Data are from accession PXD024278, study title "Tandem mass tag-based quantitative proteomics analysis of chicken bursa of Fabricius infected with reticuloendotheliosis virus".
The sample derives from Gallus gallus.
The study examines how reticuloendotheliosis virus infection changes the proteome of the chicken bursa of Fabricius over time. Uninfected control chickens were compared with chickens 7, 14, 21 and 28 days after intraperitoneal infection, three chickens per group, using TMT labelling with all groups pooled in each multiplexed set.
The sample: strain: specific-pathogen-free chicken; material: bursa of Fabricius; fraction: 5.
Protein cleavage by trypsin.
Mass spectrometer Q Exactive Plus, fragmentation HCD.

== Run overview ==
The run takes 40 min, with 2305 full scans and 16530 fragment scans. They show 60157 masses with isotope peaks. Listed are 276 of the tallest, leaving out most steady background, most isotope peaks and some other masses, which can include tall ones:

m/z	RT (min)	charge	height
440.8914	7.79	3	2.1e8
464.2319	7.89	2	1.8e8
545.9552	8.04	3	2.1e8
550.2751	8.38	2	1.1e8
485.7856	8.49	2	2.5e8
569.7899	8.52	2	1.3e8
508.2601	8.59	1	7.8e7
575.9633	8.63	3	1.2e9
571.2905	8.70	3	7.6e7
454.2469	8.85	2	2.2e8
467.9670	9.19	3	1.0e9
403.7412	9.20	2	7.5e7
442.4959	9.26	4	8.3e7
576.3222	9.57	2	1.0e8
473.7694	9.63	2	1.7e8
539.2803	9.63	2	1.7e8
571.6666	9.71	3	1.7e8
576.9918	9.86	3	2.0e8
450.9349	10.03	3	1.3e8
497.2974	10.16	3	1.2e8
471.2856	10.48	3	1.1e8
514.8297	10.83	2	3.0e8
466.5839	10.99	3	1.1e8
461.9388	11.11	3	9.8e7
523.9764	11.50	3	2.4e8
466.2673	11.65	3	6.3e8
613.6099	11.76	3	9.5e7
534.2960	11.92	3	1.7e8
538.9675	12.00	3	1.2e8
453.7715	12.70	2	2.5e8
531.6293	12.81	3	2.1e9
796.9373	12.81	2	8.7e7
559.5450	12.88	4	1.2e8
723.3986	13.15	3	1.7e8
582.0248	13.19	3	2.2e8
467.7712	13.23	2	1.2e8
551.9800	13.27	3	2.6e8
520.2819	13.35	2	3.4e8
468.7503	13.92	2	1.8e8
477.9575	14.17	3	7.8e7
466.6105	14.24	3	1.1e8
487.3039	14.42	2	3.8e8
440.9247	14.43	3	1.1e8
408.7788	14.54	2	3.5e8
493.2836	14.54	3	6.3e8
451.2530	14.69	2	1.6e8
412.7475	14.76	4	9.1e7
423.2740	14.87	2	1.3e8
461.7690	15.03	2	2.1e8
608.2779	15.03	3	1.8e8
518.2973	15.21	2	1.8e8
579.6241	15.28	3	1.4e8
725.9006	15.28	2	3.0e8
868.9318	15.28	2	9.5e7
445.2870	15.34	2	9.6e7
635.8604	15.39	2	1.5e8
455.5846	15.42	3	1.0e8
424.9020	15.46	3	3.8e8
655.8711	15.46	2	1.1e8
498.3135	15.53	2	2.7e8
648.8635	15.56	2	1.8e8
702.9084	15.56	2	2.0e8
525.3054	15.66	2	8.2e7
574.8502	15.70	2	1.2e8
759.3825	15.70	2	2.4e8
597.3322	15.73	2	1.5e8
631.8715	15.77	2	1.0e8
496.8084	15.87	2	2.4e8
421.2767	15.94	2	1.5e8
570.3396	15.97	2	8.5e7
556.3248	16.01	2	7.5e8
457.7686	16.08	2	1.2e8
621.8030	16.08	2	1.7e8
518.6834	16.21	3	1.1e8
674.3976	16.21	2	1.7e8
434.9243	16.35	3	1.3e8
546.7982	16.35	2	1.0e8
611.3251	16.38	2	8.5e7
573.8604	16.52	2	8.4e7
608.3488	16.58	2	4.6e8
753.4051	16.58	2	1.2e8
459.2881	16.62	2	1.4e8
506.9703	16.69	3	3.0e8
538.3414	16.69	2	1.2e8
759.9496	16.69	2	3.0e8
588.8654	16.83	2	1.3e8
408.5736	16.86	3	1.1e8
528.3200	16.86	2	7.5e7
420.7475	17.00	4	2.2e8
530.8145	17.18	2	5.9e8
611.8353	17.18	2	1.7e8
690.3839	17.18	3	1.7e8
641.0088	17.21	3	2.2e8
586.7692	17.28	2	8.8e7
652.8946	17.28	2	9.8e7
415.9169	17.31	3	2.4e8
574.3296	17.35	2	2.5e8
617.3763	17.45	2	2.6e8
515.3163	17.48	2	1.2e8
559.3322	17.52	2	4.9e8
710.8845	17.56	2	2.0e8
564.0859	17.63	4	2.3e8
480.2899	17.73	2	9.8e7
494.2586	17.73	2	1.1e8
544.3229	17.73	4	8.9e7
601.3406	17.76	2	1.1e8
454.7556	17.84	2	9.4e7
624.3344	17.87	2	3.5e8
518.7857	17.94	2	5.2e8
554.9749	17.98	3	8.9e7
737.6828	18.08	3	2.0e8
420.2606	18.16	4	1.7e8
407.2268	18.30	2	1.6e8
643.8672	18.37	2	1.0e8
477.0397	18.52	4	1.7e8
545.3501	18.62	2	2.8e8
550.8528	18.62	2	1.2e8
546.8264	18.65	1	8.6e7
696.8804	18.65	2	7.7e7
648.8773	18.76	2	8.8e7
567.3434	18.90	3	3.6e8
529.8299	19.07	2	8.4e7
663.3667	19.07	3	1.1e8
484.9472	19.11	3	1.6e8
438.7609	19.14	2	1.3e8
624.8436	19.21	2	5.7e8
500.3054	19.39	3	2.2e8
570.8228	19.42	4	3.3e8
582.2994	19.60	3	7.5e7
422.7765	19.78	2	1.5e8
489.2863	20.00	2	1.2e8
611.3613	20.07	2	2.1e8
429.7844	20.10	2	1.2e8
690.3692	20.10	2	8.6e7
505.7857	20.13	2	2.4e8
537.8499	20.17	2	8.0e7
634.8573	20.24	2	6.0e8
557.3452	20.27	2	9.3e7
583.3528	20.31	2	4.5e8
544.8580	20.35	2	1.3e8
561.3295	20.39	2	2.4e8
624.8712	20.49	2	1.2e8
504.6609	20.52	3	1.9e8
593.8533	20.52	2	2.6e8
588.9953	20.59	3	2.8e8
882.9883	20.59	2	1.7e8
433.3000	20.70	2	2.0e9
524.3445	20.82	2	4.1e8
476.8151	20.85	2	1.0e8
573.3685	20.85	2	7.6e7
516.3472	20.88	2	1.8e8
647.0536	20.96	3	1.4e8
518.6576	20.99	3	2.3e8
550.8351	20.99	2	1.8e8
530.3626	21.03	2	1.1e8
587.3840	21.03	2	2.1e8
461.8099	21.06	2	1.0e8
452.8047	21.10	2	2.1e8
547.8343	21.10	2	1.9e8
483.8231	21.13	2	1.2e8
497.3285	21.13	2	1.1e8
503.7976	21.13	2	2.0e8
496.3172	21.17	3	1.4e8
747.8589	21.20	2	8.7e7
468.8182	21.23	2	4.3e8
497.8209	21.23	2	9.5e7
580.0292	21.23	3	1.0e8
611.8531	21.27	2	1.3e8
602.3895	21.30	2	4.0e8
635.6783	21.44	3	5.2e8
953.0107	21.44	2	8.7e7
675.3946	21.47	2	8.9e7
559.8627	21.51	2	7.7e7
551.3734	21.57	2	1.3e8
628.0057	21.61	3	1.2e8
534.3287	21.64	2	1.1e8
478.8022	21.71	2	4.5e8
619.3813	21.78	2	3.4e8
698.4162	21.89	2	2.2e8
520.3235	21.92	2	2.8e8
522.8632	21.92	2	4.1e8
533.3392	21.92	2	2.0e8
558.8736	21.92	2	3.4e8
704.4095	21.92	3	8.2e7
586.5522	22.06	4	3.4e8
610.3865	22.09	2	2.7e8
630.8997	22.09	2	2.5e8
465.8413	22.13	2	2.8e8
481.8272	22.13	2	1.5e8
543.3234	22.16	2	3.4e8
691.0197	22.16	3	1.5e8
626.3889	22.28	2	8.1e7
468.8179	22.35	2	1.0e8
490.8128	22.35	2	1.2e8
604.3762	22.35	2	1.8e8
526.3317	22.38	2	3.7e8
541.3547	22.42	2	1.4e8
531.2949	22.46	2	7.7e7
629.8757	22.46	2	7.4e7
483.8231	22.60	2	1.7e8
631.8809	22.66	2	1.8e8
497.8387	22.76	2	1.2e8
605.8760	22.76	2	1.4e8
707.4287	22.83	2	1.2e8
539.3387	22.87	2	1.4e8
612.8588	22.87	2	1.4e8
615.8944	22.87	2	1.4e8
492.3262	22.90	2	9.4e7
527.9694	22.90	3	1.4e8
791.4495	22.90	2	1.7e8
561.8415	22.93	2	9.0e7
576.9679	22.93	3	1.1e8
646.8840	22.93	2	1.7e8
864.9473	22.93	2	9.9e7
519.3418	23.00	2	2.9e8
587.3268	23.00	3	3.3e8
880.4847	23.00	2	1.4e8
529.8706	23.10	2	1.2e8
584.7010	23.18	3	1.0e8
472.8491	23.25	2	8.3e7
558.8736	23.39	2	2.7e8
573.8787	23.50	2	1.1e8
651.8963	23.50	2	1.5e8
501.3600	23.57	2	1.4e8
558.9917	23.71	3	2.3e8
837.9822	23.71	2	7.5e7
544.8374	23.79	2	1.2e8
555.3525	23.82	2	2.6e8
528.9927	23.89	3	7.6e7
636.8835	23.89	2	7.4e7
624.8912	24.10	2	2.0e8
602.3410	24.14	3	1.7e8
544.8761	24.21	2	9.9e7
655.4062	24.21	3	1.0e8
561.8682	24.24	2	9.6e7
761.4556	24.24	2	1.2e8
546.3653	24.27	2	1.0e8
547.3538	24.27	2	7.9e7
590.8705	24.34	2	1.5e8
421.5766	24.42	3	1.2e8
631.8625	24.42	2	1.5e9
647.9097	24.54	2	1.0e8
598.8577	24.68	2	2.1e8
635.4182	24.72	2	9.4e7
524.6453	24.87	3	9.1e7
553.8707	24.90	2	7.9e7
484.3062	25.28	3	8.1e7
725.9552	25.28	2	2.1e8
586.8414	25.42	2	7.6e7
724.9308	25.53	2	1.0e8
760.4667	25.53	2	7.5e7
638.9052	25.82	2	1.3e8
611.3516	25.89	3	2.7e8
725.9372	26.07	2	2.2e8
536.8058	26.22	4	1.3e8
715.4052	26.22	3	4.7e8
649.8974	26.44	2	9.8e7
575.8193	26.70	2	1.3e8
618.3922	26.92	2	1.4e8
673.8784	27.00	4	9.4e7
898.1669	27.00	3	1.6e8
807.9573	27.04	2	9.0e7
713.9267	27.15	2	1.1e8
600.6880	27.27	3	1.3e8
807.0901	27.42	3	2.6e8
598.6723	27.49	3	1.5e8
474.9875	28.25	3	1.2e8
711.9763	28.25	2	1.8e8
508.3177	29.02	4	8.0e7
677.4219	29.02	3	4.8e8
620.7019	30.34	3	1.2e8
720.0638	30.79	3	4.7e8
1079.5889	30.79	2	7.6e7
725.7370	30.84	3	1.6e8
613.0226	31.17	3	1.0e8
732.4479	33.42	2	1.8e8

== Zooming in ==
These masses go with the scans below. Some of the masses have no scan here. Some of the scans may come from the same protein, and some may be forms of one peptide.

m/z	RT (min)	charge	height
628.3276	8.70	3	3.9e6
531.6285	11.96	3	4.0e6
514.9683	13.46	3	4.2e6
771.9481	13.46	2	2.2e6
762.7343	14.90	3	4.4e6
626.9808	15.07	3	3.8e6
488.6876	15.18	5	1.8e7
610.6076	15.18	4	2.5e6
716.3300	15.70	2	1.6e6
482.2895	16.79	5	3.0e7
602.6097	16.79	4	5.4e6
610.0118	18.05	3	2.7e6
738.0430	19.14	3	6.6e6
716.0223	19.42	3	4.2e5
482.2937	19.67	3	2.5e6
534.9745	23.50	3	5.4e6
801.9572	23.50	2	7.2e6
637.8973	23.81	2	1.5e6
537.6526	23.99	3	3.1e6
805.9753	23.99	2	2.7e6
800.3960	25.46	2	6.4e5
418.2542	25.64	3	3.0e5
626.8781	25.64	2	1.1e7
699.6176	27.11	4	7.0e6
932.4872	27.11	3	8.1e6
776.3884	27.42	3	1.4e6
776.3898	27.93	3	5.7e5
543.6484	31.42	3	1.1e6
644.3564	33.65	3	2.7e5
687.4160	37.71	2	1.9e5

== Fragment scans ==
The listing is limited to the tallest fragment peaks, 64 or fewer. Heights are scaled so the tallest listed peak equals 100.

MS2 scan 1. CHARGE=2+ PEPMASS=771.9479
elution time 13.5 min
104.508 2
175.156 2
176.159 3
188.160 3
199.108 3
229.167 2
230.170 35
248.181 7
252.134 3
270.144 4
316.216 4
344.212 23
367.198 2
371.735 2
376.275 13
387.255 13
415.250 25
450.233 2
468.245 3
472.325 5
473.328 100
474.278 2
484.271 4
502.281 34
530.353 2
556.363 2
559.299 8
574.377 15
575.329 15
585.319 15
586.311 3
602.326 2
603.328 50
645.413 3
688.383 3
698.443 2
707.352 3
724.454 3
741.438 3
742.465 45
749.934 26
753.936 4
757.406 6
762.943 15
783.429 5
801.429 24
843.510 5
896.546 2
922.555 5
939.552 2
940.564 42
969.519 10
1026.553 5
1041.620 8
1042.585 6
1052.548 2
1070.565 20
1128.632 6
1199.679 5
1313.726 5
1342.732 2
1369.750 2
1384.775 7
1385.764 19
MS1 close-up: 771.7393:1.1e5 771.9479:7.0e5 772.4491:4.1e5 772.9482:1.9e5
Call: (+229.16)-NASTPTPATPK(+229.16), 0.99
From: Endoplasmic reticulum junction formation protein lunapark (LNPK, A0A8V0ZQ31)
Labelled peaks: {"int. TP": 199.108, "tag ion": 230.170, "int. TPA-H2O": 252.134, "int. TPA": 270.144, "a1": 316.216, "b1": 344.212, "int. PTPA": 367.198, "y5^2+": 371.735, "y1": 376.275, "a2": 387.255, "b2": 415.250, "int. PTPAT": 468.245, "y2": 473.328, "b3-H2O": 484.271, "b3": 502.281, "y3-H2O": 556.363, "y3": 574.377, "a4": 575.329, "b4-H2O": 585.319, "b4": 603.328, "y4": 645.413, "y5-H2O": 724.454, "y5": 742.465, "p-H2O^2+": 762.943, "b6": 801.429, "y6": 843.510, "y7-H2O": 922.555, "y7": 940.564, "b8": 969.519, "y8": 1041.620, "b9-H2O": 1052.548, "b9": 1070.565, "y10": 1199.679}

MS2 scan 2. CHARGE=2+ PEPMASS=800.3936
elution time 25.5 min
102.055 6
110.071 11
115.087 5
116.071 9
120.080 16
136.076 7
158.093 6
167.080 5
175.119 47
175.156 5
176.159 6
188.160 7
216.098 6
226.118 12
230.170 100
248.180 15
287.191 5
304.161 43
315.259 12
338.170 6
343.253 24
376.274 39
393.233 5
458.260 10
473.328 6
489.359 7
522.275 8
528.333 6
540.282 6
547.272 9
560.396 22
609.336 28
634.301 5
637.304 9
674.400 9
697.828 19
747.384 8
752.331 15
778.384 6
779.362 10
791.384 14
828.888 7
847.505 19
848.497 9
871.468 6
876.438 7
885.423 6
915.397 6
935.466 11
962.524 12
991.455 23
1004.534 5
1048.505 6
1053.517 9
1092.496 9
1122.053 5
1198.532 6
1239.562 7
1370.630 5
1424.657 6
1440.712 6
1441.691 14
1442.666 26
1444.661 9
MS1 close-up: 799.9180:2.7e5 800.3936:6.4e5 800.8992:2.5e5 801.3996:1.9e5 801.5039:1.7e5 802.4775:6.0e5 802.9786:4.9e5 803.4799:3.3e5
Call: (+229.16)-GMESLEDTFVSR, 0.90
From: Putative ATP-dependent RNA helicase DHX57 (DHX57, A0A8V0Z1F9)
Labelled peaks: {"E immonium": 102.055, "F immonium": 120.080, "y1-NH3": 158.093, "y1": 175.119, "tag ion": 230.170, "b1": 287.191, "b3": 547.272, "y5": 609.336, "b4": 634.301, "b5": 747.384, "p-H2O^2+": 791.384, "b6": 876.438, "b7": 991.455, "y9": 1053.517, "b8": 1092.496, "b9": 1239.562}

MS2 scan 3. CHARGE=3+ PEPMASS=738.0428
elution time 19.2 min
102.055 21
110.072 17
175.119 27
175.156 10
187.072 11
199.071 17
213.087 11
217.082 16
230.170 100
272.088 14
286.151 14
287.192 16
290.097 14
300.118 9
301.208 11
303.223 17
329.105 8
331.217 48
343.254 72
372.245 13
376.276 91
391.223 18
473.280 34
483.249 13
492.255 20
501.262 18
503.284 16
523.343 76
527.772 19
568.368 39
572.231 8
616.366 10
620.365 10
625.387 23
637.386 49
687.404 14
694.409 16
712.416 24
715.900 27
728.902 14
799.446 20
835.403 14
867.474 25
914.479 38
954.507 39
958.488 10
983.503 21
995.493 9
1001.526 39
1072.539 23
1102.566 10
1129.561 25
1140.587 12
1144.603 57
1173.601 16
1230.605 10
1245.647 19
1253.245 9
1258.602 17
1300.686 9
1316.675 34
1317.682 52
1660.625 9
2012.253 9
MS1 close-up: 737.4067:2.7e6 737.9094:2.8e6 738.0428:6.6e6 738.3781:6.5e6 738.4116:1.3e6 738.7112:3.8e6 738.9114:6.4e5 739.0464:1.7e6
Call: (+229.16)-LPQGSSDSAGESETNFK(+229.16), 0.99
From: Tyrosyl-DNA phosphodiesterase 1 (TDP1, A0A8V0YVD4)
Labelled peaks: {"E immonium": 102.055, "int. GE": 187.072, "int. ES-H2O": 199.071, "int. ES": 217.082, "tag ion": 230.170, "int. SSD-H2O": 272.088, "int. SSD": 290.097, "b1": 343.254, "y1": 376.276, "y2": 523.343, "b3": 568.368, "int. PQGSSD": 572.231, "y3-NH3": 620.365, "b4": 625.387, "y3": 637.386, "b5-H2O": 694.409, "b5": 712.416, "b6": 799.446, "y5": 867.474, "b7": 914.479, "y6": 954.507, "b8-H2O": 983.503, "b8": 1001.526, "b9": 1072.539, "b10": 1129.561, "y8": 1140.587, "a11": 1230.605, "b11": 1258.602}

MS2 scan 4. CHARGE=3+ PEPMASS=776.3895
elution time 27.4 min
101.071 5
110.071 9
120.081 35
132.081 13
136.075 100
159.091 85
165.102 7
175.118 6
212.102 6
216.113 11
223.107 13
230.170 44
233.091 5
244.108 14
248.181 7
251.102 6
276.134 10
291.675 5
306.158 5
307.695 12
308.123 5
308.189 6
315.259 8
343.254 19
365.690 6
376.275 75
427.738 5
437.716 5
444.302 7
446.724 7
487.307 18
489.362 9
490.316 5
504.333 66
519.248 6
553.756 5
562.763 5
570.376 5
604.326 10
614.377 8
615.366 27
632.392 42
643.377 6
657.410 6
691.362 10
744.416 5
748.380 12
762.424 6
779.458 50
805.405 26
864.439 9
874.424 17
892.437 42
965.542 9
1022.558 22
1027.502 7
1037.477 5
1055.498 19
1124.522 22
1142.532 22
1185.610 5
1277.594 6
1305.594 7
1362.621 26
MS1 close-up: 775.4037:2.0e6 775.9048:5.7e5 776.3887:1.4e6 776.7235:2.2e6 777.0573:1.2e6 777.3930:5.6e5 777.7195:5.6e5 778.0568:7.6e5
Call: (+229.16)-ITC(+57.02)SGGSYSYGWFQQK(+229.16), 0.99
From: Ig-like domain-containing protein (A0A8V0ZZH6)
Labelled peaks: {"Q immonium": 101.071, "F immonium": 120.081, "Y immonium": 136.075, "W immonium": 159.091, "int. GW-CO": 216.113, "int. SY-CO": 223.107, "tag ion": 230.170, "int. SY-H2O": 233.091, "int. GW": 244.108, "int. SY": 251.102, "int. FQ": 276.134, "int. GSY": 308.123, "y3-NH3^2+": 308.189, "a1": 315.259, "b1": 343.254, "y1": 376.275, "b2": 444.302, "y2-NH3": 487.307, "y2": 504.333, "b3": 604.326, "y3-H2O": 614.377, "y3-NH3": 615.366, "y3": 632.392, "b4": 691.362, "b5": 748.380, "y4": 779.458, "b6": 805.405, "a7": 864.439, "b7-H2O": 874.424, "b7": 892.437, "y5": 965.542, "y6": 1022.558, "a8": 1027.502, "b8": 1055.498, "b9-H2O": 1124.522, "b9": 1142.532, "a10": 1277.594, "b10": 1305.594, "b11": 1362.621}

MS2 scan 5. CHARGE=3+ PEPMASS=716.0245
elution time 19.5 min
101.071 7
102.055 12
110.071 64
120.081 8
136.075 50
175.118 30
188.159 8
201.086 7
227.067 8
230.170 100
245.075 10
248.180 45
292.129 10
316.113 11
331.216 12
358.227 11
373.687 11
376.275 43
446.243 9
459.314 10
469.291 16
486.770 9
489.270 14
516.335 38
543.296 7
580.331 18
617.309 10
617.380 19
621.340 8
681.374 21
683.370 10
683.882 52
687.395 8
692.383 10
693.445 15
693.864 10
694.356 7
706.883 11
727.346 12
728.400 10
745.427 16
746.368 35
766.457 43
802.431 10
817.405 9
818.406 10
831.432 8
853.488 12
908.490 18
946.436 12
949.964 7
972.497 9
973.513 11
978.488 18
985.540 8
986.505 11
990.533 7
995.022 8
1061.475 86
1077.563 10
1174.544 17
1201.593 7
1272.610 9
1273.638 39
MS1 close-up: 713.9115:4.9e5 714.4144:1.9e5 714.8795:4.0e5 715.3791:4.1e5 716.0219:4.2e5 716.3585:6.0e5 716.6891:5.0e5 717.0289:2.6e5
Call: (+229.16)-QMQEAEDIYQTGM(+15.99)K(+229.16), 0.99
From: Protein sel-1 homolog 1 (SEL1L, A0A8V0XTH6)
Labelled peaks: {"Q immonium": 101.071, "E immonium": 102.055, "Y immonium": 136.075, "tag ion": 230.170, "int. AED": 316.113, "b1": 358.227, "y1": 376.275, "y2-CH4SO": 459.314, "b2": 489.270, "y3-CH4SO": 516.335, "y7^2+": 543.296, "y3": 580.331, "y4-CH4SO": 617.380, "y4": 681.374, "b4": 746.368, "b5": 817.405, "y6": 972.497, "b7": 1061.475}

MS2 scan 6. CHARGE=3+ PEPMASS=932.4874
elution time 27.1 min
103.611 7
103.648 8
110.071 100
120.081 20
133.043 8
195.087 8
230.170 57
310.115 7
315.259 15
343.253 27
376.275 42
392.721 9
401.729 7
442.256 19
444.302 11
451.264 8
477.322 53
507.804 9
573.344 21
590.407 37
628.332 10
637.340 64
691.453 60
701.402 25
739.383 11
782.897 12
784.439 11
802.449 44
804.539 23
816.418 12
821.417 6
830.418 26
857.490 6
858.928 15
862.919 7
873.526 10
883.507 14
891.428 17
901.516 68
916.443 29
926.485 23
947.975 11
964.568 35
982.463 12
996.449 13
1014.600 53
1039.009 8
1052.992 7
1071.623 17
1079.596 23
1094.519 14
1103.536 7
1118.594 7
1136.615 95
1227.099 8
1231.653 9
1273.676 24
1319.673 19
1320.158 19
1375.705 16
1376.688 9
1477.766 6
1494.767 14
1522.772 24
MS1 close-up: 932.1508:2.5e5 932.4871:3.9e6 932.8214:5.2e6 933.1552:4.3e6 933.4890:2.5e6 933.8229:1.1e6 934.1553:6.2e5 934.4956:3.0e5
Call: (+229.16)-LTEQTVIGC(+57.02)SGFHGDC(+57.02)LTLTK(+229.16), 0.99
From: Proteasome subunit beta (PSMB1, A0A8V0XWA8)
Labelled peaks: {"H immonium": 110.071, "F immonium": 120.081, "C(cam) immonium": 133.043, "int. HG": 195.087, "tag ion": 230.170, "int. HGD": 310.115, "a1": 315.259, "b1": 343.253, "y1": 376.275, "b2": 444.302, "y2": 477.322, "b3": 573.344, "y3": 590.407, "y9-H2O^2+": 628.332, "y9^2+": 637.340, "y4": 691.453, "b4": 701.402, "y11^2+": 739.383, "y12^2+": 782.897, "b5-H2O": 784.439, "b5": 802.449, "y5": 804.539, "b13-H2O^2+": 821.417, "b13^2+": 830.418, "b14^2+": 858.928, "y13^2+": 862.919, "a6": 873.526, "b6-H2O": 883.507, "y14^2+": 891.428, "b6": 901.516, "b15^2+": 916.443, "p-H2O^3+": 926.485, "y15^2+": 947.975, "y6": 964.568, "b7": 1014.600, "b17^2+": 1052.992, "b8": 1071.623, "y7": 1079.596, "b18-H2O^2+": 1094.519, "y8": 1136.615, "y20^2+": 1227.099, "b9": 1231.653, "y9": 1273.676, "b11": 1375.705, "y11": 1477.766, "b12": 1522.772}

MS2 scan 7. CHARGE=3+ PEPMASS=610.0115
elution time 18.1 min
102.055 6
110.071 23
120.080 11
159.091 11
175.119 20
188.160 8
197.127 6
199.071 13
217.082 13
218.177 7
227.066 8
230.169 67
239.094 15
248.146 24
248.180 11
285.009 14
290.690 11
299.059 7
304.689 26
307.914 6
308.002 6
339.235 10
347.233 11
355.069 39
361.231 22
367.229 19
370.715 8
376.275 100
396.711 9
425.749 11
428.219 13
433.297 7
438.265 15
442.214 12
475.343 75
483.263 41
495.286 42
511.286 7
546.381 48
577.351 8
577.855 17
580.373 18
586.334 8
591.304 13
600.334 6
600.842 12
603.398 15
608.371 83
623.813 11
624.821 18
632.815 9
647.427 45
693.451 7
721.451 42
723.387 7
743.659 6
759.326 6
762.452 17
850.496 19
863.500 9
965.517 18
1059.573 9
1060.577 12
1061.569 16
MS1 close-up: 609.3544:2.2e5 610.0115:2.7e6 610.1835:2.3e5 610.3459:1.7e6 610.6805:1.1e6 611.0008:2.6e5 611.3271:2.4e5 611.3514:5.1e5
Call: (+229.16)-HAGLLEDTDTAVK(+229.16), 0.99
From: Putative ATP-dependent RNA helicase DHX57 (DHX57, A0A8V0Z1F9)
Labelled peaks: {"E immonium": 102.055, "H immonium": 110.071, "int. DT-H2O": 199.071, "int. DT": 217.082, "tag ion": 230.169, "b3^2+": 248.146, "b4^2+": 304.689, "a1": 339.235, "b5^2+": 361.231, "b1": 367.229, "y1": 376.275, "b6^2+": 425.749, "b2": 438.265, "y2": 475.343, "b7^2+": 483.263, "b3": 495.286, "y3": 546.381, "a4": 580.373, "b9^2+": 591.304, "b4": 608.371, "b10-H2O^2+": 632.815, "y4": 647.427, "b5": 721.451, "y5": 762.452, "b6": 850.496, "y6": 863.500, "b7": 965.517}

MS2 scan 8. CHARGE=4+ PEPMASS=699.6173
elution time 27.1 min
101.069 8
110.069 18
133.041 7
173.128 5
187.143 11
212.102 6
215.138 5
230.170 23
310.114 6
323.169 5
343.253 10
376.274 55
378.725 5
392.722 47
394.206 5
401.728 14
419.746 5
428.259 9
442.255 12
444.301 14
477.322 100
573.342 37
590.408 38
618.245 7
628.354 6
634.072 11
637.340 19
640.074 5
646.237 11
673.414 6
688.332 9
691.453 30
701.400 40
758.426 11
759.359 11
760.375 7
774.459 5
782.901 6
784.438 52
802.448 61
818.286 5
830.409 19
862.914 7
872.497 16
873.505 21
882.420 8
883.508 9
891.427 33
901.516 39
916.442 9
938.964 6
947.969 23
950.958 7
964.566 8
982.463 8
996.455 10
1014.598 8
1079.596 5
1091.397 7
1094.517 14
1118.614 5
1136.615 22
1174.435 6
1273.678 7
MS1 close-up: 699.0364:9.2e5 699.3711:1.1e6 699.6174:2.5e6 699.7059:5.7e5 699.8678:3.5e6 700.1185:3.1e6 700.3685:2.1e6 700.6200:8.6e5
The same neutral mass as scan 6, at another charge and at about the same time. The peaks in common include that scan's y7, y8, y9, y9^2+, y12^2+, y13^2+, y14^2+ and y15^2+.
Call: (+229.16)-LTEQTVIGC(+57.02)SGFHGDC(+57.02)LTLTK(+229.16), 0.99
From: Proteasome subunit beta (PSMB1, A0A8V0XWA8)
Labelled peaks: {"Q immonium": 101.069, "H immonium": 110.069, "int. LT-CO": 187.143, "int. LT": 215.138, "tag ion": 230.170, "int. HGD": 310.114, "b1": 343.253, "y1": 376.274, "b2": 444.301, "y2": 477.322, "b3": 573.342, "y3": 590.408, "y9^2+": 637.340, "y4": 691.453, "b4": 701.400, "a5": 774.459, "y12^2+": 782.901, "b5-H2O": 784.438, "b5": 802.448, "y13^2+": 862.914, "y14-H2O^2+": 882.420, "b6-H2O": 883.508, "y14^2+": 891.427, "b6": 901.516, "b15^2+": 916.442, "y15-H2O^2+": 938.964, "y15^2+": 947.969, "y6": 964.566, "b16^2+": 996.455, "b7": 1014.598, "y7": 1079.596, "b18-H2O^2+": 1094.517, "y8-H2O": 1118.614, "y8": 1136.615, "y9": 1273.678}

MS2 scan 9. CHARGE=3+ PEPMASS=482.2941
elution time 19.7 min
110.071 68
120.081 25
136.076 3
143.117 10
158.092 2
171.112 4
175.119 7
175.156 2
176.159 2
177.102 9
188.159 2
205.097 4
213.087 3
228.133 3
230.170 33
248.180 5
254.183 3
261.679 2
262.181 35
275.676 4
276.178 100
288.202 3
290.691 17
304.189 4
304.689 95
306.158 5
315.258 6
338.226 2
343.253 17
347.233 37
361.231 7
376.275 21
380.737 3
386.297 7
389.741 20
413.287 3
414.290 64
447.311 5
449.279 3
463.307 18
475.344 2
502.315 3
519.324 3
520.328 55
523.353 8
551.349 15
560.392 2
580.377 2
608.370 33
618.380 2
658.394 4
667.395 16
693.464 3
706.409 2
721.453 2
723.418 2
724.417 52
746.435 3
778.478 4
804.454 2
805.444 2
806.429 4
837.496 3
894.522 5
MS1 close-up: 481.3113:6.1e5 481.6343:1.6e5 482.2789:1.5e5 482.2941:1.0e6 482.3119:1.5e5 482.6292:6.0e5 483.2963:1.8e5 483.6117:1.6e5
Call: (+229.16)-LAHGIGFGSK(+229.16), 0.99
From: Protein/nucleic acid deglycase DJ-1 (PARK7, Q8UW59)
Labelled peaks: {"H immonium": 110.071, "F immonium": 120.081, "int. GI-CO": 143.117, "int. GI": 171.112, "int. GF-CO": 177.102, "int. GF": 205.097, "int. GIG": 228.133, "tag ion": 230.170, "b3^2+": 276.178, "b4^2+": 304.689, "a1": 315.258, "b1": 343.253, "b5^2+": 361.231, "y1": 376.275, "b6-H2O^2+": 380.737, "a2": 386.297, "b6^2+": 389.741, "b2": 414.290, "y2": 463.307, "y3-H2O": 502.315, "y3": 520.328, "a3": 523.353, "b3": 551.349, "a4": 580.377, "b4": 608.370, "y4": 667.395, "a5": 693.464, "y5-H2O": 706.409, "b5": 721.453, "y5": 724.417, "b6": 778.478, "y6": 837.496, "y7": 894.522}

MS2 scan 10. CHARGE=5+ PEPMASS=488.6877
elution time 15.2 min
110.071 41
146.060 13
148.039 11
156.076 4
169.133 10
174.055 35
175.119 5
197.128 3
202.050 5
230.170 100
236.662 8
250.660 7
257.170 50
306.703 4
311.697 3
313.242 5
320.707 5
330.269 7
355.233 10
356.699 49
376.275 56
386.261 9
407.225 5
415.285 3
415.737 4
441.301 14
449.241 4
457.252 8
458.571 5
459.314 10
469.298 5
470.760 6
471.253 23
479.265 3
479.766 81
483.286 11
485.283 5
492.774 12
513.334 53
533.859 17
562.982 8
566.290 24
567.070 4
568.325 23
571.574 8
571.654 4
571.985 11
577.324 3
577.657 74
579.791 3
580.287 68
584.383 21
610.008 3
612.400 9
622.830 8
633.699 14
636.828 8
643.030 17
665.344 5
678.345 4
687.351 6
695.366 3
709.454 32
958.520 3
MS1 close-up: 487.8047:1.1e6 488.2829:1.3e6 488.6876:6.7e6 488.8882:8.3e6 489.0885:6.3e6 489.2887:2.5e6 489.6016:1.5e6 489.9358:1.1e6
Call: (+229.16)-RNPDTQW(+31.99)ITK(+229.16)PVHK(+229.16), 0.90
From: Ribosomal protein L15 (RPL15, F1NQG5)
Labelled peaks: {"H immonium": 110.071, "int. PV-CO": 169.133, "int. PV": 197.128, "tag ion": 230.170, "b2^2+": 250.660, "y2^2+": 257.170, "y3^2+": 306.703, "y4^2+": 355.233, "b4^2+": 356.699, "y1": 376.275, "b5^2+": 407.225, "int. TK(+229.16)-H2O": 441.301, "int. TK(+229.16)": 459.314, "b6^2+": 471.253, "b2-NH3": 483.286, "p-NH3^5+": 485.283, "y2": 513.334, "y5^2+": 533.859, "b10^3+": 577.657, "b7^2+": 580.287, "y6^2+": 584.383, "b11^3+": 610.008, "y3": 612.400, "b8^2+": 636.828, "b12^3+": 643.030, "b9-H2O^2+": 678.345, "b9^2+": 687.351, "b4-NH3": 695.366, "y4": 709.454}

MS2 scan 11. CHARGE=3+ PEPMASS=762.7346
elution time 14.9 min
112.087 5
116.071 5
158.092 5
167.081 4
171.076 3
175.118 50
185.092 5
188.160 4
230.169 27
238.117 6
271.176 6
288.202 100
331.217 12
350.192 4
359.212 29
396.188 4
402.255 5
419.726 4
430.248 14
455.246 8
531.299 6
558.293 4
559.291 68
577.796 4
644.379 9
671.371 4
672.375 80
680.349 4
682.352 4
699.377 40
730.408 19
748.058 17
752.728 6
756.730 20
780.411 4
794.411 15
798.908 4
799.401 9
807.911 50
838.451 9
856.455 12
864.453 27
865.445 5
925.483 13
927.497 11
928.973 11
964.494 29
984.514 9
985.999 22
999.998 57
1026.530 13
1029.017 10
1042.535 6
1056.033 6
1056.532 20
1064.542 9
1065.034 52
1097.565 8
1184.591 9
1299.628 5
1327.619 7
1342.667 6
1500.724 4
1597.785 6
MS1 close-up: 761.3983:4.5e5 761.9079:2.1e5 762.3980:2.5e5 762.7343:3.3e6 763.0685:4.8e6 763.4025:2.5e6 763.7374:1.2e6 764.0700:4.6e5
Call: (+229.16)-EAELPSAGTSATSRPGQEIR, 0.99
From: Endoplasmic reticulum junction formation protein lunapark (LNPK, A0A8V0ZQ31)
Labelled peaks: {"R-NH3 immonium": 112.087, "y1-NH3": 158.092, "int. PS-H2O": 167.081, "y1": 175.118, "int. PS": 185.092, "tag ion": 230.169, "y2-NH3": 271.176, "y2": 288.202, "a1": 331.217, "y6^2+": 350.192, "b1": 359.212, "a2": 402.255, "y7-NH3^2+": 419.726, "b2": 430.248, "a3": 531.299, "b3": 559.291, "a4": 644.379, "b4": 672.375, "y13^2+": 680.349, "y6-NH3": 682.352, "y6": 699.377, "p-H2O^3+": 756.730, "b14^2+": 794.411, "y16-H2O^2+": 798.908, "y16-NH3^2+": 799.401, "y16^2+": 807.911, "b6-H2O": 838.451, "b6": 856.455, "y17^2+": 864.453, "y8-NH3": 925.483, "b7": 927.497, "y18^2+": 928.973, "y19^2+": 964.494, "b8": 984.514, "b18^2+": 999.998, "y9-NH3": 1026.530, "b19^2+": 1056.532, "y10-NH3": 1097.565, "y11-NH3": 1184.591, "y13-NH3": 1342.667, "y15-NH3": 1500.724, "y16-NH3": 1597.785}

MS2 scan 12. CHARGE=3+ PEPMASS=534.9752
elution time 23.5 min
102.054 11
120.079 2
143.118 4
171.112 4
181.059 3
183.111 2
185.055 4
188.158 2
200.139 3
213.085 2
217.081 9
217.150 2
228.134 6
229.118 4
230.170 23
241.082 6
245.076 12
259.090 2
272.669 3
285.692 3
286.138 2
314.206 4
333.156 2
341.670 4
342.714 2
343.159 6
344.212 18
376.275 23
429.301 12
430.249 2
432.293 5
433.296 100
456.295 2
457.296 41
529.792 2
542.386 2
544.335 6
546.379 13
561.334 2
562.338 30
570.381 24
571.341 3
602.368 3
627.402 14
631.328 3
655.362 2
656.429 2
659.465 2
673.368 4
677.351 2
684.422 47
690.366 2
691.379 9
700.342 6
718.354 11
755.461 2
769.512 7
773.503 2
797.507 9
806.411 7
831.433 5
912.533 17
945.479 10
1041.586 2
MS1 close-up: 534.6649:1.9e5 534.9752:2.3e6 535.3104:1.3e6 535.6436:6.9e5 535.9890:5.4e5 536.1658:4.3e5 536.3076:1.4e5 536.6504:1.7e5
Call: (+229.16)-NIIGGLDEEGK(+229.16), 0.99
From: Proteasome subunit beta (PSMB1, A0A8V0XWA8)
Labelled peaks: {"E immonium": 102.054, "int. IG-CO": 143.118, "int. IG": 171.112, "int. DE-CO": 217.081, "y2^2+": 217.150, "int. IGG": 228.134, "int. LD": 229.118, "tag ion": 230.170, "int. EE-H2O": 241.082, "int. DE": 245.076, "int. EE": 259.090, "y3-H2O^2+": 272.669, "int. GLD": 286.138, "int. GGLD": 343.159, "b1": 344.212, "y1": 376.275, "a2": 429.301, "y2": 433.296, "b2": 457.296, "a3": 542.386, "y3": 562.338, "b3": 570.381, "b4": 627.402, "a5": 656.429, "y4-H2O": 673.368, "b5": 684.422, "y4": 691.379, "a6": 769.512, "b6": 797.507, "y5": 806.411, "b7": 912.533}

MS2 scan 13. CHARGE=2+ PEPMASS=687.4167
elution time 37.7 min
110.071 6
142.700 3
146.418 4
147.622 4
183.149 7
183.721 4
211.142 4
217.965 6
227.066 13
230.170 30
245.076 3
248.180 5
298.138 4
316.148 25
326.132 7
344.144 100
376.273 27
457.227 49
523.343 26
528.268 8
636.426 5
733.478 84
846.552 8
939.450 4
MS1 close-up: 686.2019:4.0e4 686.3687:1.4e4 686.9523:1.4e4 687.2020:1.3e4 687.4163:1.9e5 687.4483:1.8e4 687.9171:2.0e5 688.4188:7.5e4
Call: (+42.01)-SDVLALPIFK(+229.16), 0.99
From: Transcription factor CP2 (TFCP2, Q7T2U9)
Labelled peaks: {"int. LP-CO": 183.149, "int. LP": 211.142, "b2-H2O": 227.066, "tag ion": 230.170, "b2": 245.076, "a3": 316.148, "b3-H2O": 326.132, "b3": 344.144, "y1": 376.273, "b4": 457.227, "y2": 523.343, "b5": 528.268, "y3": 636.426, "y4": 733.478}

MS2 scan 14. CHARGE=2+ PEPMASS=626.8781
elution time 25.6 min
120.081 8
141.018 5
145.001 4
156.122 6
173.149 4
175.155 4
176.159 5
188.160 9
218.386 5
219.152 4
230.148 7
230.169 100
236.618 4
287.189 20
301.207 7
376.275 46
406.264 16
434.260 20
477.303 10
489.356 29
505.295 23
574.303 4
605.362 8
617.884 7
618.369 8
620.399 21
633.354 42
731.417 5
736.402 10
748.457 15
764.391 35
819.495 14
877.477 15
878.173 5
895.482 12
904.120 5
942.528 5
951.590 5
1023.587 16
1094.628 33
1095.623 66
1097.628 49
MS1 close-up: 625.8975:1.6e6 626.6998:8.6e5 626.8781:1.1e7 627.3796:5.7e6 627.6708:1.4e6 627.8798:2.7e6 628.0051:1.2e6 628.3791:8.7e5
Call: (+229.16)-GFAQMLK(+229.16), 0.99
From: T-complex protein 1 subunit theta (CCT8, Q6EE31)
Labelled peaks: {"F immonium": 120.081, "tag ion": 230.169, "b1": 287.189, "y1": 376.275, "a2": 406.264, "b2": 434.260, "a3": 477.303, "y2": 489.356, "b3": 505.295, "a4": 605.362, "p-NH3^2+": 618.369, "y3": 620.399, "b4": 633.354, "a5": 736.402, "y4": 748.457, "b5": 764.391, "y5": 819.495, "b6": 877.477}

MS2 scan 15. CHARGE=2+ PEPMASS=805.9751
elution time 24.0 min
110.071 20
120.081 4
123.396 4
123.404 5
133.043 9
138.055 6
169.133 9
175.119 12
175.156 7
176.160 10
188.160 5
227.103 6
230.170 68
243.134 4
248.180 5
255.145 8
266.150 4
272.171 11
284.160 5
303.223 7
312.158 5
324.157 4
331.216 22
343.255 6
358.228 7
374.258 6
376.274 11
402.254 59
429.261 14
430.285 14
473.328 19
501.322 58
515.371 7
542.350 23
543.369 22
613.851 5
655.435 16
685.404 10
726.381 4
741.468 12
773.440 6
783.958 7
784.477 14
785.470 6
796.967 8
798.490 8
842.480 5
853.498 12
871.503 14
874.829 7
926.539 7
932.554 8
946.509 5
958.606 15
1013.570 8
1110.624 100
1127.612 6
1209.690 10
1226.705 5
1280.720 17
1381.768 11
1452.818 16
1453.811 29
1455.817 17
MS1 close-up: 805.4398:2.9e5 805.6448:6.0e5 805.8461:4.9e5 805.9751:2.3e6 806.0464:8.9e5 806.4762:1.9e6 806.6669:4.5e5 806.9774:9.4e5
Call: (+229.16)-TAVPSLQSNVLPR, 0.99
From: Endoplasmic reticulum junction formation protein lunapark (LNPK, A0A8V0ZQ31)
Labelled peaks: {"y1": 175.119, "tag ion": 230.170, "y2-NH3": 255.145, "int. VPS-H2O": 266.150, "y2": 272.171, "int. VPS": 284.160, "a1": 303.223, "b1": 331.216, "a2": 374.258, "b2": 402.254, "a3": 473.328, "b3": 501.322, "b5": 685.404, "p-H2O^2+": 796.967, "b6": 798.490, "b7": 926.539, "b8": 1013.570, "y10": 1110.624, "b9": 1127.612, "y11": 1209.690, "y12": 1280.720}

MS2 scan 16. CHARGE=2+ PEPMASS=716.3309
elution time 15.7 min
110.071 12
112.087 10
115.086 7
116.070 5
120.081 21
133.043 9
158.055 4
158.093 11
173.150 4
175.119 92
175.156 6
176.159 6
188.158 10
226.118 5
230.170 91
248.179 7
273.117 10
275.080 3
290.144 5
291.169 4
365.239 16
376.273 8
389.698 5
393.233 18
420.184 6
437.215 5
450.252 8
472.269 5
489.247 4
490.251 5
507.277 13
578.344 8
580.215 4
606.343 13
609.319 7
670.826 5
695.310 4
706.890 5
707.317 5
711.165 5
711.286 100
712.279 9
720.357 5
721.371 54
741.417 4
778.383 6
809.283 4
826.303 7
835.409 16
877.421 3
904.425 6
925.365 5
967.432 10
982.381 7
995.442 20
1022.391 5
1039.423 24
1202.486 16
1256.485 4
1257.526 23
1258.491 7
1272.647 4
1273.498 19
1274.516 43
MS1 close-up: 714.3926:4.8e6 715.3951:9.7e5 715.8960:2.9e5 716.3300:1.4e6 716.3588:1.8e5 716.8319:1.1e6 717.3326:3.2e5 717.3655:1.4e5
Call: (+229.16)-YGGVDGGC(+57.02)FDR, 0.99
From: DDB1- and CUL4-associated factor 1 (DCAF1, A0A8V1A7P9)
Labelled peaks: {"R-NH3 immonium": 112.087, "F immonium": 120.081, "C(cam) immonium": 133.043, "y1-NH3": 158.093, "y1": 175.119, "tag ion": 230.170, "y2-NH3": 273.117, "int. GGC(+57.02)": 275.080, "y2": 290.144, "a1": 365.239, "b1": 393.233, "y3-NH3": 420.184, "y3": 437.215, "b2": 450.252, "b3": 507.277, "y4-NH3": 580.215, "b4": 606.343, "p-H2O^2+": 707.317, "y6": 711.286, "b5": 721.371, "b6": 778.383, "y7-NH3": 809.283, "y7": 826.303, "b7": 835.409, "y8": 925.365, "b8": 995.442, "y10-NH3": 1022.391, "y10": 1039.423, "b10": 1257.526}

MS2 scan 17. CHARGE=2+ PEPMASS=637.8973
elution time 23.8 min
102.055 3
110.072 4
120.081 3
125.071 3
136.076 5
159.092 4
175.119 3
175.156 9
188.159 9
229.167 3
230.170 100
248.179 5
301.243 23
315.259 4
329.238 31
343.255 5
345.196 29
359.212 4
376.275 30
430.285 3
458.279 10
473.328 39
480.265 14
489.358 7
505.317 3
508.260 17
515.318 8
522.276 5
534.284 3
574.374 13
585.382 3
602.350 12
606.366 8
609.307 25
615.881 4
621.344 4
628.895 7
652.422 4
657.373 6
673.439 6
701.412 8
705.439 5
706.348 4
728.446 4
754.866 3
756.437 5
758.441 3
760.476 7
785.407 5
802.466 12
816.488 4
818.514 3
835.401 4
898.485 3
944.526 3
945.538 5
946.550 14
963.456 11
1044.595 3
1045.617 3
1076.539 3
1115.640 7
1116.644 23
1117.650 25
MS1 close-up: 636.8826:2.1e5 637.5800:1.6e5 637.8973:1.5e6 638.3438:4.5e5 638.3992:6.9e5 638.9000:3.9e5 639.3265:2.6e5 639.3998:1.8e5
Call: (+229.16)-VWSVTPK(+229.16), 0.99
From: Transcription initiation factor TFIID subunit 5 (TAF5, Q5F3I7)
Labelled peaks: {"W immonium": 159.092, "tag ion": 230.170, "a1": 301.243, "b1": 329.238, "y1": 376.275, "y2": 473.328, "b2": 515.318, "y3": 574.374, "b3": 602.350, "p-H2O^2+": 628.895, "y4": 673.439, "b4": 701.412, "y5": 760.476, "b5": 802.466, "y6": 946.550}

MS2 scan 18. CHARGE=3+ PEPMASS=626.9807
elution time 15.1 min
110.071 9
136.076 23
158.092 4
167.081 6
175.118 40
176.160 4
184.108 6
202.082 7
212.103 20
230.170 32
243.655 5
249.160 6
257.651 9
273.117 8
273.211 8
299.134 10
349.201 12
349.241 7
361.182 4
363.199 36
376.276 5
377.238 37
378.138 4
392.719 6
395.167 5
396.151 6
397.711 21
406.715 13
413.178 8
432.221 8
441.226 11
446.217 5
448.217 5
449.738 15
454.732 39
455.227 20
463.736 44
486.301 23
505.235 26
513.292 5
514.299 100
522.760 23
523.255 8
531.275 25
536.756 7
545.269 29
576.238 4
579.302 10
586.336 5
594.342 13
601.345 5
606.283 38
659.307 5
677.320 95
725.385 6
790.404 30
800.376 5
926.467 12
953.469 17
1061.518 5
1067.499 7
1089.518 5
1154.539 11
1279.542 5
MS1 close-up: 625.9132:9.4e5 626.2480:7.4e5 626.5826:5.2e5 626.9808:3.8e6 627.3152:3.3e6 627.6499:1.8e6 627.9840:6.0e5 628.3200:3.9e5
Call: (+229.16)-FHPNSNYIATGSADR, 0.99
From: Transcription initiation factor TFIID subunit 5 (TAF5, Q5F3I7)
Labelled peaks: {"H immonium": 110.071, "Y immonium": 136.076, "y1-NH3": 158.092, "y1": 175.118, "int. PN-CO": 184.108, "int. NS": 202.082, "int. PN": 212.103, "tag ion": 230.170, "b2^2+": 257.651, "y2-NH3": 273.117, "int. PNS": 299.134, "a1": 349.241, "y3": 361.182, "b4^2+": 363.199, "b1": 377.238, "b5-H2O^2+": 397.711, "b5^2+": 406.715, "int. PNSN": 413.178, "y4": 448.217, "b6-H2O^2+": 454.732, "b6-NH3^2+": 455.227, "b6^2+": 463.736, "a2": 486.301, "y5": 505.235, "b2": 514.299, "b7-NH3^2+": 536.756, "b7^2+": 545.269, "int. PNSNY": 576.238, "y6": 606.283, "y7-H2O": 659.307, "y7": 677.320, "b4": 725.385, "y8": 790.404, "b6": 926.467, "y9": 953.469, "y10": 1067.499, "b7": 1089.518, "y11": 1154.539}

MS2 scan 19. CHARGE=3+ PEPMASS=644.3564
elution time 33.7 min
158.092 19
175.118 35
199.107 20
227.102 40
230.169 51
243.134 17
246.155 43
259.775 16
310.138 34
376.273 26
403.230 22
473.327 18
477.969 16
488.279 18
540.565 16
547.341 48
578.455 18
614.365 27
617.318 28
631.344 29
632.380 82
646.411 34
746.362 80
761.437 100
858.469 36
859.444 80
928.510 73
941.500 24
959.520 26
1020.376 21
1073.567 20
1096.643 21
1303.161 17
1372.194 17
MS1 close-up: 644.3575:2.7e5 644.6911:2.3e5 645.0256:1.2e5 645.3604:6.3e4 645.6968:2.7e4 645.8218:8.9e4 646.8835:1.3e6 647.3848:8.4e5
Call: (+229.16)-LTSTPETLLEEIEAR, 0.99
From: UPF3 domain-containing protein (RCJMB04_32p8, Q5ZHV0)
Labelled peaks: {"y1-NH3": 158.092, "y1": 175.118, "int. TP": 199.107, "int. PE": 227.102, "tag ion": 230.169, "int. LE": 243.134, "y2": 246.155, "y4": 488.279, "b4-H2O": 614.365, "y5": 617.318, "b4": 632.380, "y6": 746.362, "b6": 858.469, "y7": 859.444, "b7-H2O": 941.500, "b7": 959.520, "y9": 1073.567}

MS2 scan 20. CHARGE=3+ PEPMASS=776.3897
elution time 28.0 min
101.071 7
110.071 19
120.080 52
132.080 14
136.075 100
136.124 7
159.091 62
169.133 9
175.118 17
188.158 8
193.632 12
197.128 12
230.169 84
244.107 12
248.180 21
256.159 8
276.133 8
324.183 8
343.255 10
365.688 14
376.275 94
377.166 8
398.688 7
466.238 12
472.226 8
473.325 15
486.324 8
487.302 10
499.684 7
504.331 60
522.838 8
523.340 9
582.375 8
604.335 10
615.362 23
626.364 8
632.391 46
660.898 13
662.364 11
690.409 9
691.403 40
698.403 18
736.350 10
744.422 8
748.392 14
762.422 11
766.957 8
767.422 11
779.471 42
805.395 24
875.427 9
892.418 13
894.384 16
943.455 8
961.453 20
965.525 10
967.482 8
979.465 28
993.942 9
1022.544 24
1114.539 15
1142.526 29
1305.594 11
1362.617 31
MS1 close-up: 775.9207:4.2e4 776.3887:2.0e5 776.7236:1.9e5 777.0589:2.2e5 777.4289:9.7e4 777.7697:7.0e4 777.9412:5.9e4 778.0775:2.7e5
The same precursor as scan 4. Shared peaks include scan 4's b10, b11, y1, y2, y3, y4, y5 and y6.
Call: (+229.16)-ITC(+57.02)SGGSYSYGWFQQK(+229.16), 0.95
From: Ig-like domain-containing protein (A0A8V0ZZH6)
Labelled peaks: {"Q immonium": 101.071, "F immonium": 120.080, "Y immonium": 136.075, "W immonium": 159.091, "tag ion": 230.169, "int. GW": 244.107, "int. FQ": 276.133, "b1": 343.255, "y1": 376.275, "y2-H2O": 486.324, "y2-NH3": 487.302, "y2": 504.331, "b3": 604.335, "y3-NH3": 615.362, "y3": 632.391, "b5": 748.392, "y4-NH3": 762.422, "y4": 779.471, "b6": 805.395, "y5": 965.525, "y6": 1022.544, "a9": 1114.539, "b9": 1142.526, "b10": 1305.594, "b11": 1362.617}

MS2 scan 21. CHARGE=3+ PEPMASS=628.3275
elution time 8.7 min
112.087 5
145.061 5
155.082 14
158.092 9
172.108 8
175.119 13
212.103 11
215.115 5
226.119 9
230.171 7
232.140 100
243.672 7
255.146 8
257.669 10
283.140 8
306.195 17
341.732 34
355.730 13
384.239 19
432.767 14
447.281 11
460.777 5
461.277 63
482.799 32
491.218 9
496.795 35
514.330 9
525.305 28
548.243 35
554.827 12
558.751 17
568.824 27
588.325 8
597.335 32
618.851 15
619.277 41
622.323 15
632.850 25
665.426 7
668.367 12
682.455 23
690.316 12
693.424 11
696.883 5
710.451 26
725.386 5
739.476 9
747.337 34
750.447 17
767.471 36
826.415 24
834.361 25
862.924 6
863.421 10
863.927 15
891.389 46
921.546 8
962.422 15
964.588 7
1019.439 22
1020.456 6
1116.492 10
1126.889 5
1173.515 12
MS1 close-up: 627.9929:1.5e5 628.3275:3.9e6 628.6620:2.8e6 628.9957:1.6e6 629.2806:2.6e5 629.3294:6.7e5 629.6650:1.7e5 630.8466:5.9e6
Call: (+229.16)-RGAPVGPGAGSGAAGGSDGR, 0.99
From: UPF3 domain-containing protein (RCJMB04_32p8, Q5ZHV0)
Labelled peaks: {"R-NH3 immonium": 112.087, "int. GS": 145.061, "int. GP": 155.082, "y1-NH3": 158.092, "y1": 175.119, "int. GPG": 212.103, "y2-NH3": 215.115, "int. GAP": 226.119, "tag ion": 230.171, "y2": 232.140, "b3^2+": 257.669, "int. GPGA": 283.140, "b4^2+": 306.195, "b5^2+": 355.730, "b6^2+": 384.239, "b7^2+": 432.767, "b8^2+": 461.277, "y5": 491.218, "b9^2+": 496.795, "b3": 514.330, "b10^2+": 525.305, "y6": 548.243, "y14^2+": 558.751, "b11^2+": 568.824, "b12-H2O^2+": 588.325, "b12^2+": 597.335, "y7": 619.277, "p-H2O^3+": 622.323, "b13^2+": 632.850, "b14^2+": 668.367, "a5": 682.455, "y8": 690.316, "b5-NH3": 693.424, "b15^2+": 696.883, "b5": 710.451, "b16^2+": 725.386, "a6": 739.476, "y9": 747.337, "b6-NH3": 750.447, "b6": 767.471, "b18^2+": 826.415, "y10": 834.361, "y11": 891.389, "b8": 921.546, "y12": 962.422, "y13": 1019.439, "y14": 1116.492, "y15": 1173.515}

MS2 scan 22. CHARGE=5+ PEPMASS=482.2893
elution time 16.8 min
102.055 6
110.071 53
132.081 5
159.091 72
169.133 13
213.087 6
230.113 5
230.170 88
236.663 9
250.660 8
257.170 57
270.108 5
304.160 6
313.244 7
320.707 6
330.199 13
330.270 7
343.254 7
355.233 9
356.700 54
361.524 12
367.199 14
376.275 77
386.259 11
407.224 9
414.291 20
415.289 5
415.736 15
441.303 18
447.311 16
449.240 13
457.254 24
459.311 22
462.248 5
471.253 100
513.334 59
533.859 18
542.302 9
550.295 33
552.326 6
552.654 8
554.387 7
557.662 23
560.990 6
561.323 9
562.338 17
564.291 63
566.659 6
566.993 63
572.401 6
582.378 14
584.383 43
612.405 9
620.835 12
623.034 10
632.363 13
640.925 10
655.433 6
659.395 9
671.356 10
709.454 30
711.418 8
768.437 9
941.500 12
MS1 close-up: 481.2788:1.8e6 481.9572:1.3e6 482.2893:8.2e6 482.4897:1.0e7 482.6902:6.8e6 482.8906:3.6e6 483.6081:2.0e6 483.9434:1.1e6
Relative to scan 10, this peptide measures about 31.99 Da lighter. Recurring here: scan 10's y1, y2, y2^2+, y3, y4, y4^2+, y5^2+ and y6^2+. Shifted by that mass, divided by the ion's charge: that scan's b7^2+ to 564.291, b8^2+ to 620.835, b9^2+ to 671.356, b10^3+ to 566.993, b12^3+ to 632.363.
Call: (+229.16)-RNPDTQWITK(+229.16)PVHK(+229.16), 0.99
From: Ribosomal protein L15 (RPL15, F1NQG5)
Labelled peaks: {"H immonium": 110.071, "W immonium": 159.091, "int. PD": 213.087, "int. TQ": 230.113, "tag ion": 230.170, "b2^2+": 250.660, "y2^2+": 257.170, "y4^2+": 355.233, "b4^2+": 356.700, "y1": 376.275, "b5^2+": 407.224, "int. TK(+229.16)-H2O": 441.303, "int. TK(+229.16)": 459.311, "b6-H2O^2+": 462.248, "b6^2+": 471.253, "y2": 513.334, "y5^2+": 533.859, "int. K(+229.16)PV": 554.387, "b7^2+": 564.291, "b10^3+": 566.993, "y6^2+": 584.383, "y3": 612.405, "b8^2+": 620.835, "b12^3+": 632.363, "y7^2+": 640.925, "int. TK(+229.16)PV": 655.433, "b9^2+": 671.356, "y4": 709.454, "b6": 941.500}

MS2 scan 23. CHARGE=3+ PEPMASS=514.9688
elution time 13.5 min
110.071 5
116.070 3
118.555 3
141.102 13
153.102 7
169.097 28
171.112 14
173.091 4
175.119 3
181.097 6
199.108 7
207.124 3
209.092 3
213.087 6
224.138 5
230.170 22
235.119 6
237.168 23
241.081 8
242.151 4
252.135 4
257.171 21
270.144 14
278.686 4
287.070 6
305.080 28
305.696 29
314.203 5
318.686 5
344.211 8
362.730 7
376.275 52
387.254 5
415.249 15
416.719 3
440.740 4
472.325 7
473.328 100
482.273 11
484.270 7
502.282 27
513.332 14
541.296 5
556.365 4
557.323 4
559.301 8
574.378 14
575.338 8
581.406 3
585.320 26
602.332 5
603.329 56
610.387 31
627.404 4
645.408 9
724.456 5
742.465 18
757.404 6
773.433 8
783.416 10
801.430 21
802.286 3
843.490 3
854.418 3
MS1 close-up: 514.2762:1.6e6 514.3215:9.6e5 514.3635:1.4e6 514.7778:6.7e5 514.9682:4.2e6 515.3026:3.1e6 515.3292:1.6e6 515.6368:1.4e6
Same neutral mass as scan 1, in a different charge state and at about the same time. The peaks in common include scan 1's b3, b4, b6, y1, y2, y3, y4 and y5.
Call: (+229.16)-NASTPTPATPK(+229.16), 0.99
From: Endoplasmic reticulum junction formation protein lunapark (LNPK, A0A8V0ZQ31)
Labelled peaks: {"int. PA-CO": 141.102, "int. PA": 169.097, "int. TP-CO": 171.112, "int. AT": 173.091, "int. TP-H2O": 181.097, "int. TP": 199.108, "tag ion": 230.170, "y2^2+": 237.168, "int. TPA-H2O": 252.135, "int. TPA": 270.144, "y3-H2O^2+": 278.686, "y4-H2O^2+": 314.203, "b1": 344.211, "y5-H2O^2+": 362.730, "y1": 376.275, "a2": 387.254, "b2": 415.249, "y2": 473.328, "b3-H2O": 484.270, "b3": 502.282, "y3-H2O": 556.365, "y3": 574.378, "a4": 575.338, "b4-H2O": 585.320, "b4": 603.329, "y4-H2O": 627.404, "y4": 645.408, "y5-H2O": 724.456, "y5": 742.465, "a6": 773.433, "b6-H2O": 783.416, "b6": 801.430}

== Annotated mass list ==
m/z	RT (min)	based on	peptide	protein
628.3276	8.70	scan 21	(+229.16)-RGAPVGPGAGSGAAGGSDGR	UPF3 domain-containing protein (Q5ZHV0)
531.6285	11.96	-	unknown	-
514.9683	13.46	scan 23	(+229.16)-NASTPTPATPK(+229.16)	LNPK
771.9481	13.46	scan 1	(+229.16)-NASTPTPATPK(+229.16)	LNPK
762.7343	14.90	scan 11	(+229.16)-EAELPSAGTSATSRPGQEIR	LNPK
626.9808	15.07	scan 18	(+229.16)-FHPNSNYIATGSADR	TAF5
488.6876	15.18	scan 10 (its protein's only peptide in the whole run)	(+229.16)-RNPDTQW(+31.99)ITK(+229.16)PVHK(+229.16)	RPL15 (rests on one peptide)
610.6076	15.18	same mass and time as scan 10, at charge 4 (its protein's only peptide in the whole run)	(+229.16)-RNPDTQW(+31.99)ITK(+229.16)PVHK(+229.16)	RPL15 (rests on one peptide)
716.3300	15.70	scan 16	(+229.16)-YGGVDGGC(+57.02)FDR	DCAF1
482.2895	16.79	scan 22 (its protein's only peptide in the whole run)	(+229.16)-RNPDTQWITK(+229.16)PVHK(+229.16)	RPL15 (rests on one peptide)
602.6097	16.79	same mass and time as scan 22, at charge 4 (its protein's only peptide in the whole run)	(+229.16)-RNPDTQWITK(+229.16)PVHK(+229.16)	RPL15 (rests on one peptide)
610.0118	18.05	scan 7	(+229.16)-HAGLLEDTDTAVK(+229.16)	DHX57
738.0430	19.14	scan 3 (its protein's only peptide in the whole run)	(+229.16)-LPQGSSDSAGESETNFK(+229.16)	TDP1 (rests on one peptide)
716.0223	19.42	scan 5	(+229.16)-QMQEAEDIYQTGM(+15.99)K(+229.16)	SEL1L
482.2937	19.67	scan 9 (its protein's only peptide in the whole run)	(+229.16)-LAHGIGFGSK(+229.16)	PARK7 (rests on one peptide)
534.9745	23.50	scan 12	(+229.16)-NIIGGLDEEGK(+229.16)	PSMB1
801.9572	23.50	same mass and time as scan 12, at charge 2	(+229.16)-NIIGGLDEEGK(+229.16)	PSMB1
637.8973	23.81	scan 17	(+229.16)-VWSVTPK(+229.16)	TAF5
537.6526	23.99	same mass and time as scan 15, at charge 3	(+229.16)-TAVPSLQSNVLPR	LNPK
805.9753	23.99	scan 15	(+229.16)-TAVPSLQSNVLPR	LNPK
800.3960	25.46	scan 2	(+229.16)-GMESLEDTFVSR	DHX57
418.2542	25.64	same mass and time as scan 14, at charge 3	(+229.16)-GFAQMLK(+229.16)	CCT8
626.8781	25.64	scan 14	(+229.16)-GFAQMLK(+229.16)	CCT8
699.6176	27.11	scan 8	(+229.16)-LTEQTVIGC(+57.02)SGFHGDC(+57.02)LTLTK(+229.16)	PSMB1
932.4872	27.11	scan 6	(+229.16)-LTEQTVIGC(+57.02)SGFHGDC(+57.02)LTLTK(+229.16)	PSMB1
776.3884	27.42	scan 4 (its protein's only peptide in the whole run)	(+229.16)-ITC(+57.02)SGGSYSYGWFQQK(+229.16)	Ig-like domain-containing protein (A0A8V0ZZH6) (rests on one peptide)
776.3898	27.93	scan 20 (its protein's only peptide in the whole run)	(+229.16)-ITC(+57.02)SGGSYSYGWFQQK(+229.16)	Ig-like domain-containing protein (A0A8V0ZZH6) (rests on one peptide)
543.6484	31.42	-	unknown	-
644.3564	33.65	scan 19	(+229.16)-LTSTPETLLEEIEAR	UPF3 domain-containing protein (Q5ZHV0)
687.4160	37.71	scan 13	(+42.01)-SDVLALPIFK(+229.16)	TFCP2

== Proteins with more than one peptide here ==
- Scans 1, 11, 15 and 23: 3 peptides of Endoplasmic reticulum junction formation protein lunapark (LNPK, A0A8V0ZQ31). These scans cover residues 164-183, 191-201 and 231-243 of its 436 residues.
- Scans 2 and 7: 2 peptides of Putative ATP-dependent RNA helicase DHX57 (DHX57, A0A8V0Z1F9). These scans cover residues 766-778 and 932-943 of its 1375 residues.
- Scans 6, 8 and 12: 2 peptides of Proteasome subunit beta (PSMB1, A0A8V0XWA8). These scans cover residues 73-93 and 135-145 of its 240 residues.
- Scans 17 and 18: 2 peptides of Transcription initiation factor TFIID subunit 5 (TAF5, Q5F3I7). These scans cover residues 481-487 and 620-634 of its 785 residues.
- Scans 19 and 21: 2 peptides of UPF3 domain-containing protein (RCJMB04_32p8, Q5ZHV0). These scans cover residues 14-33 and 178-192 of its 478 residues.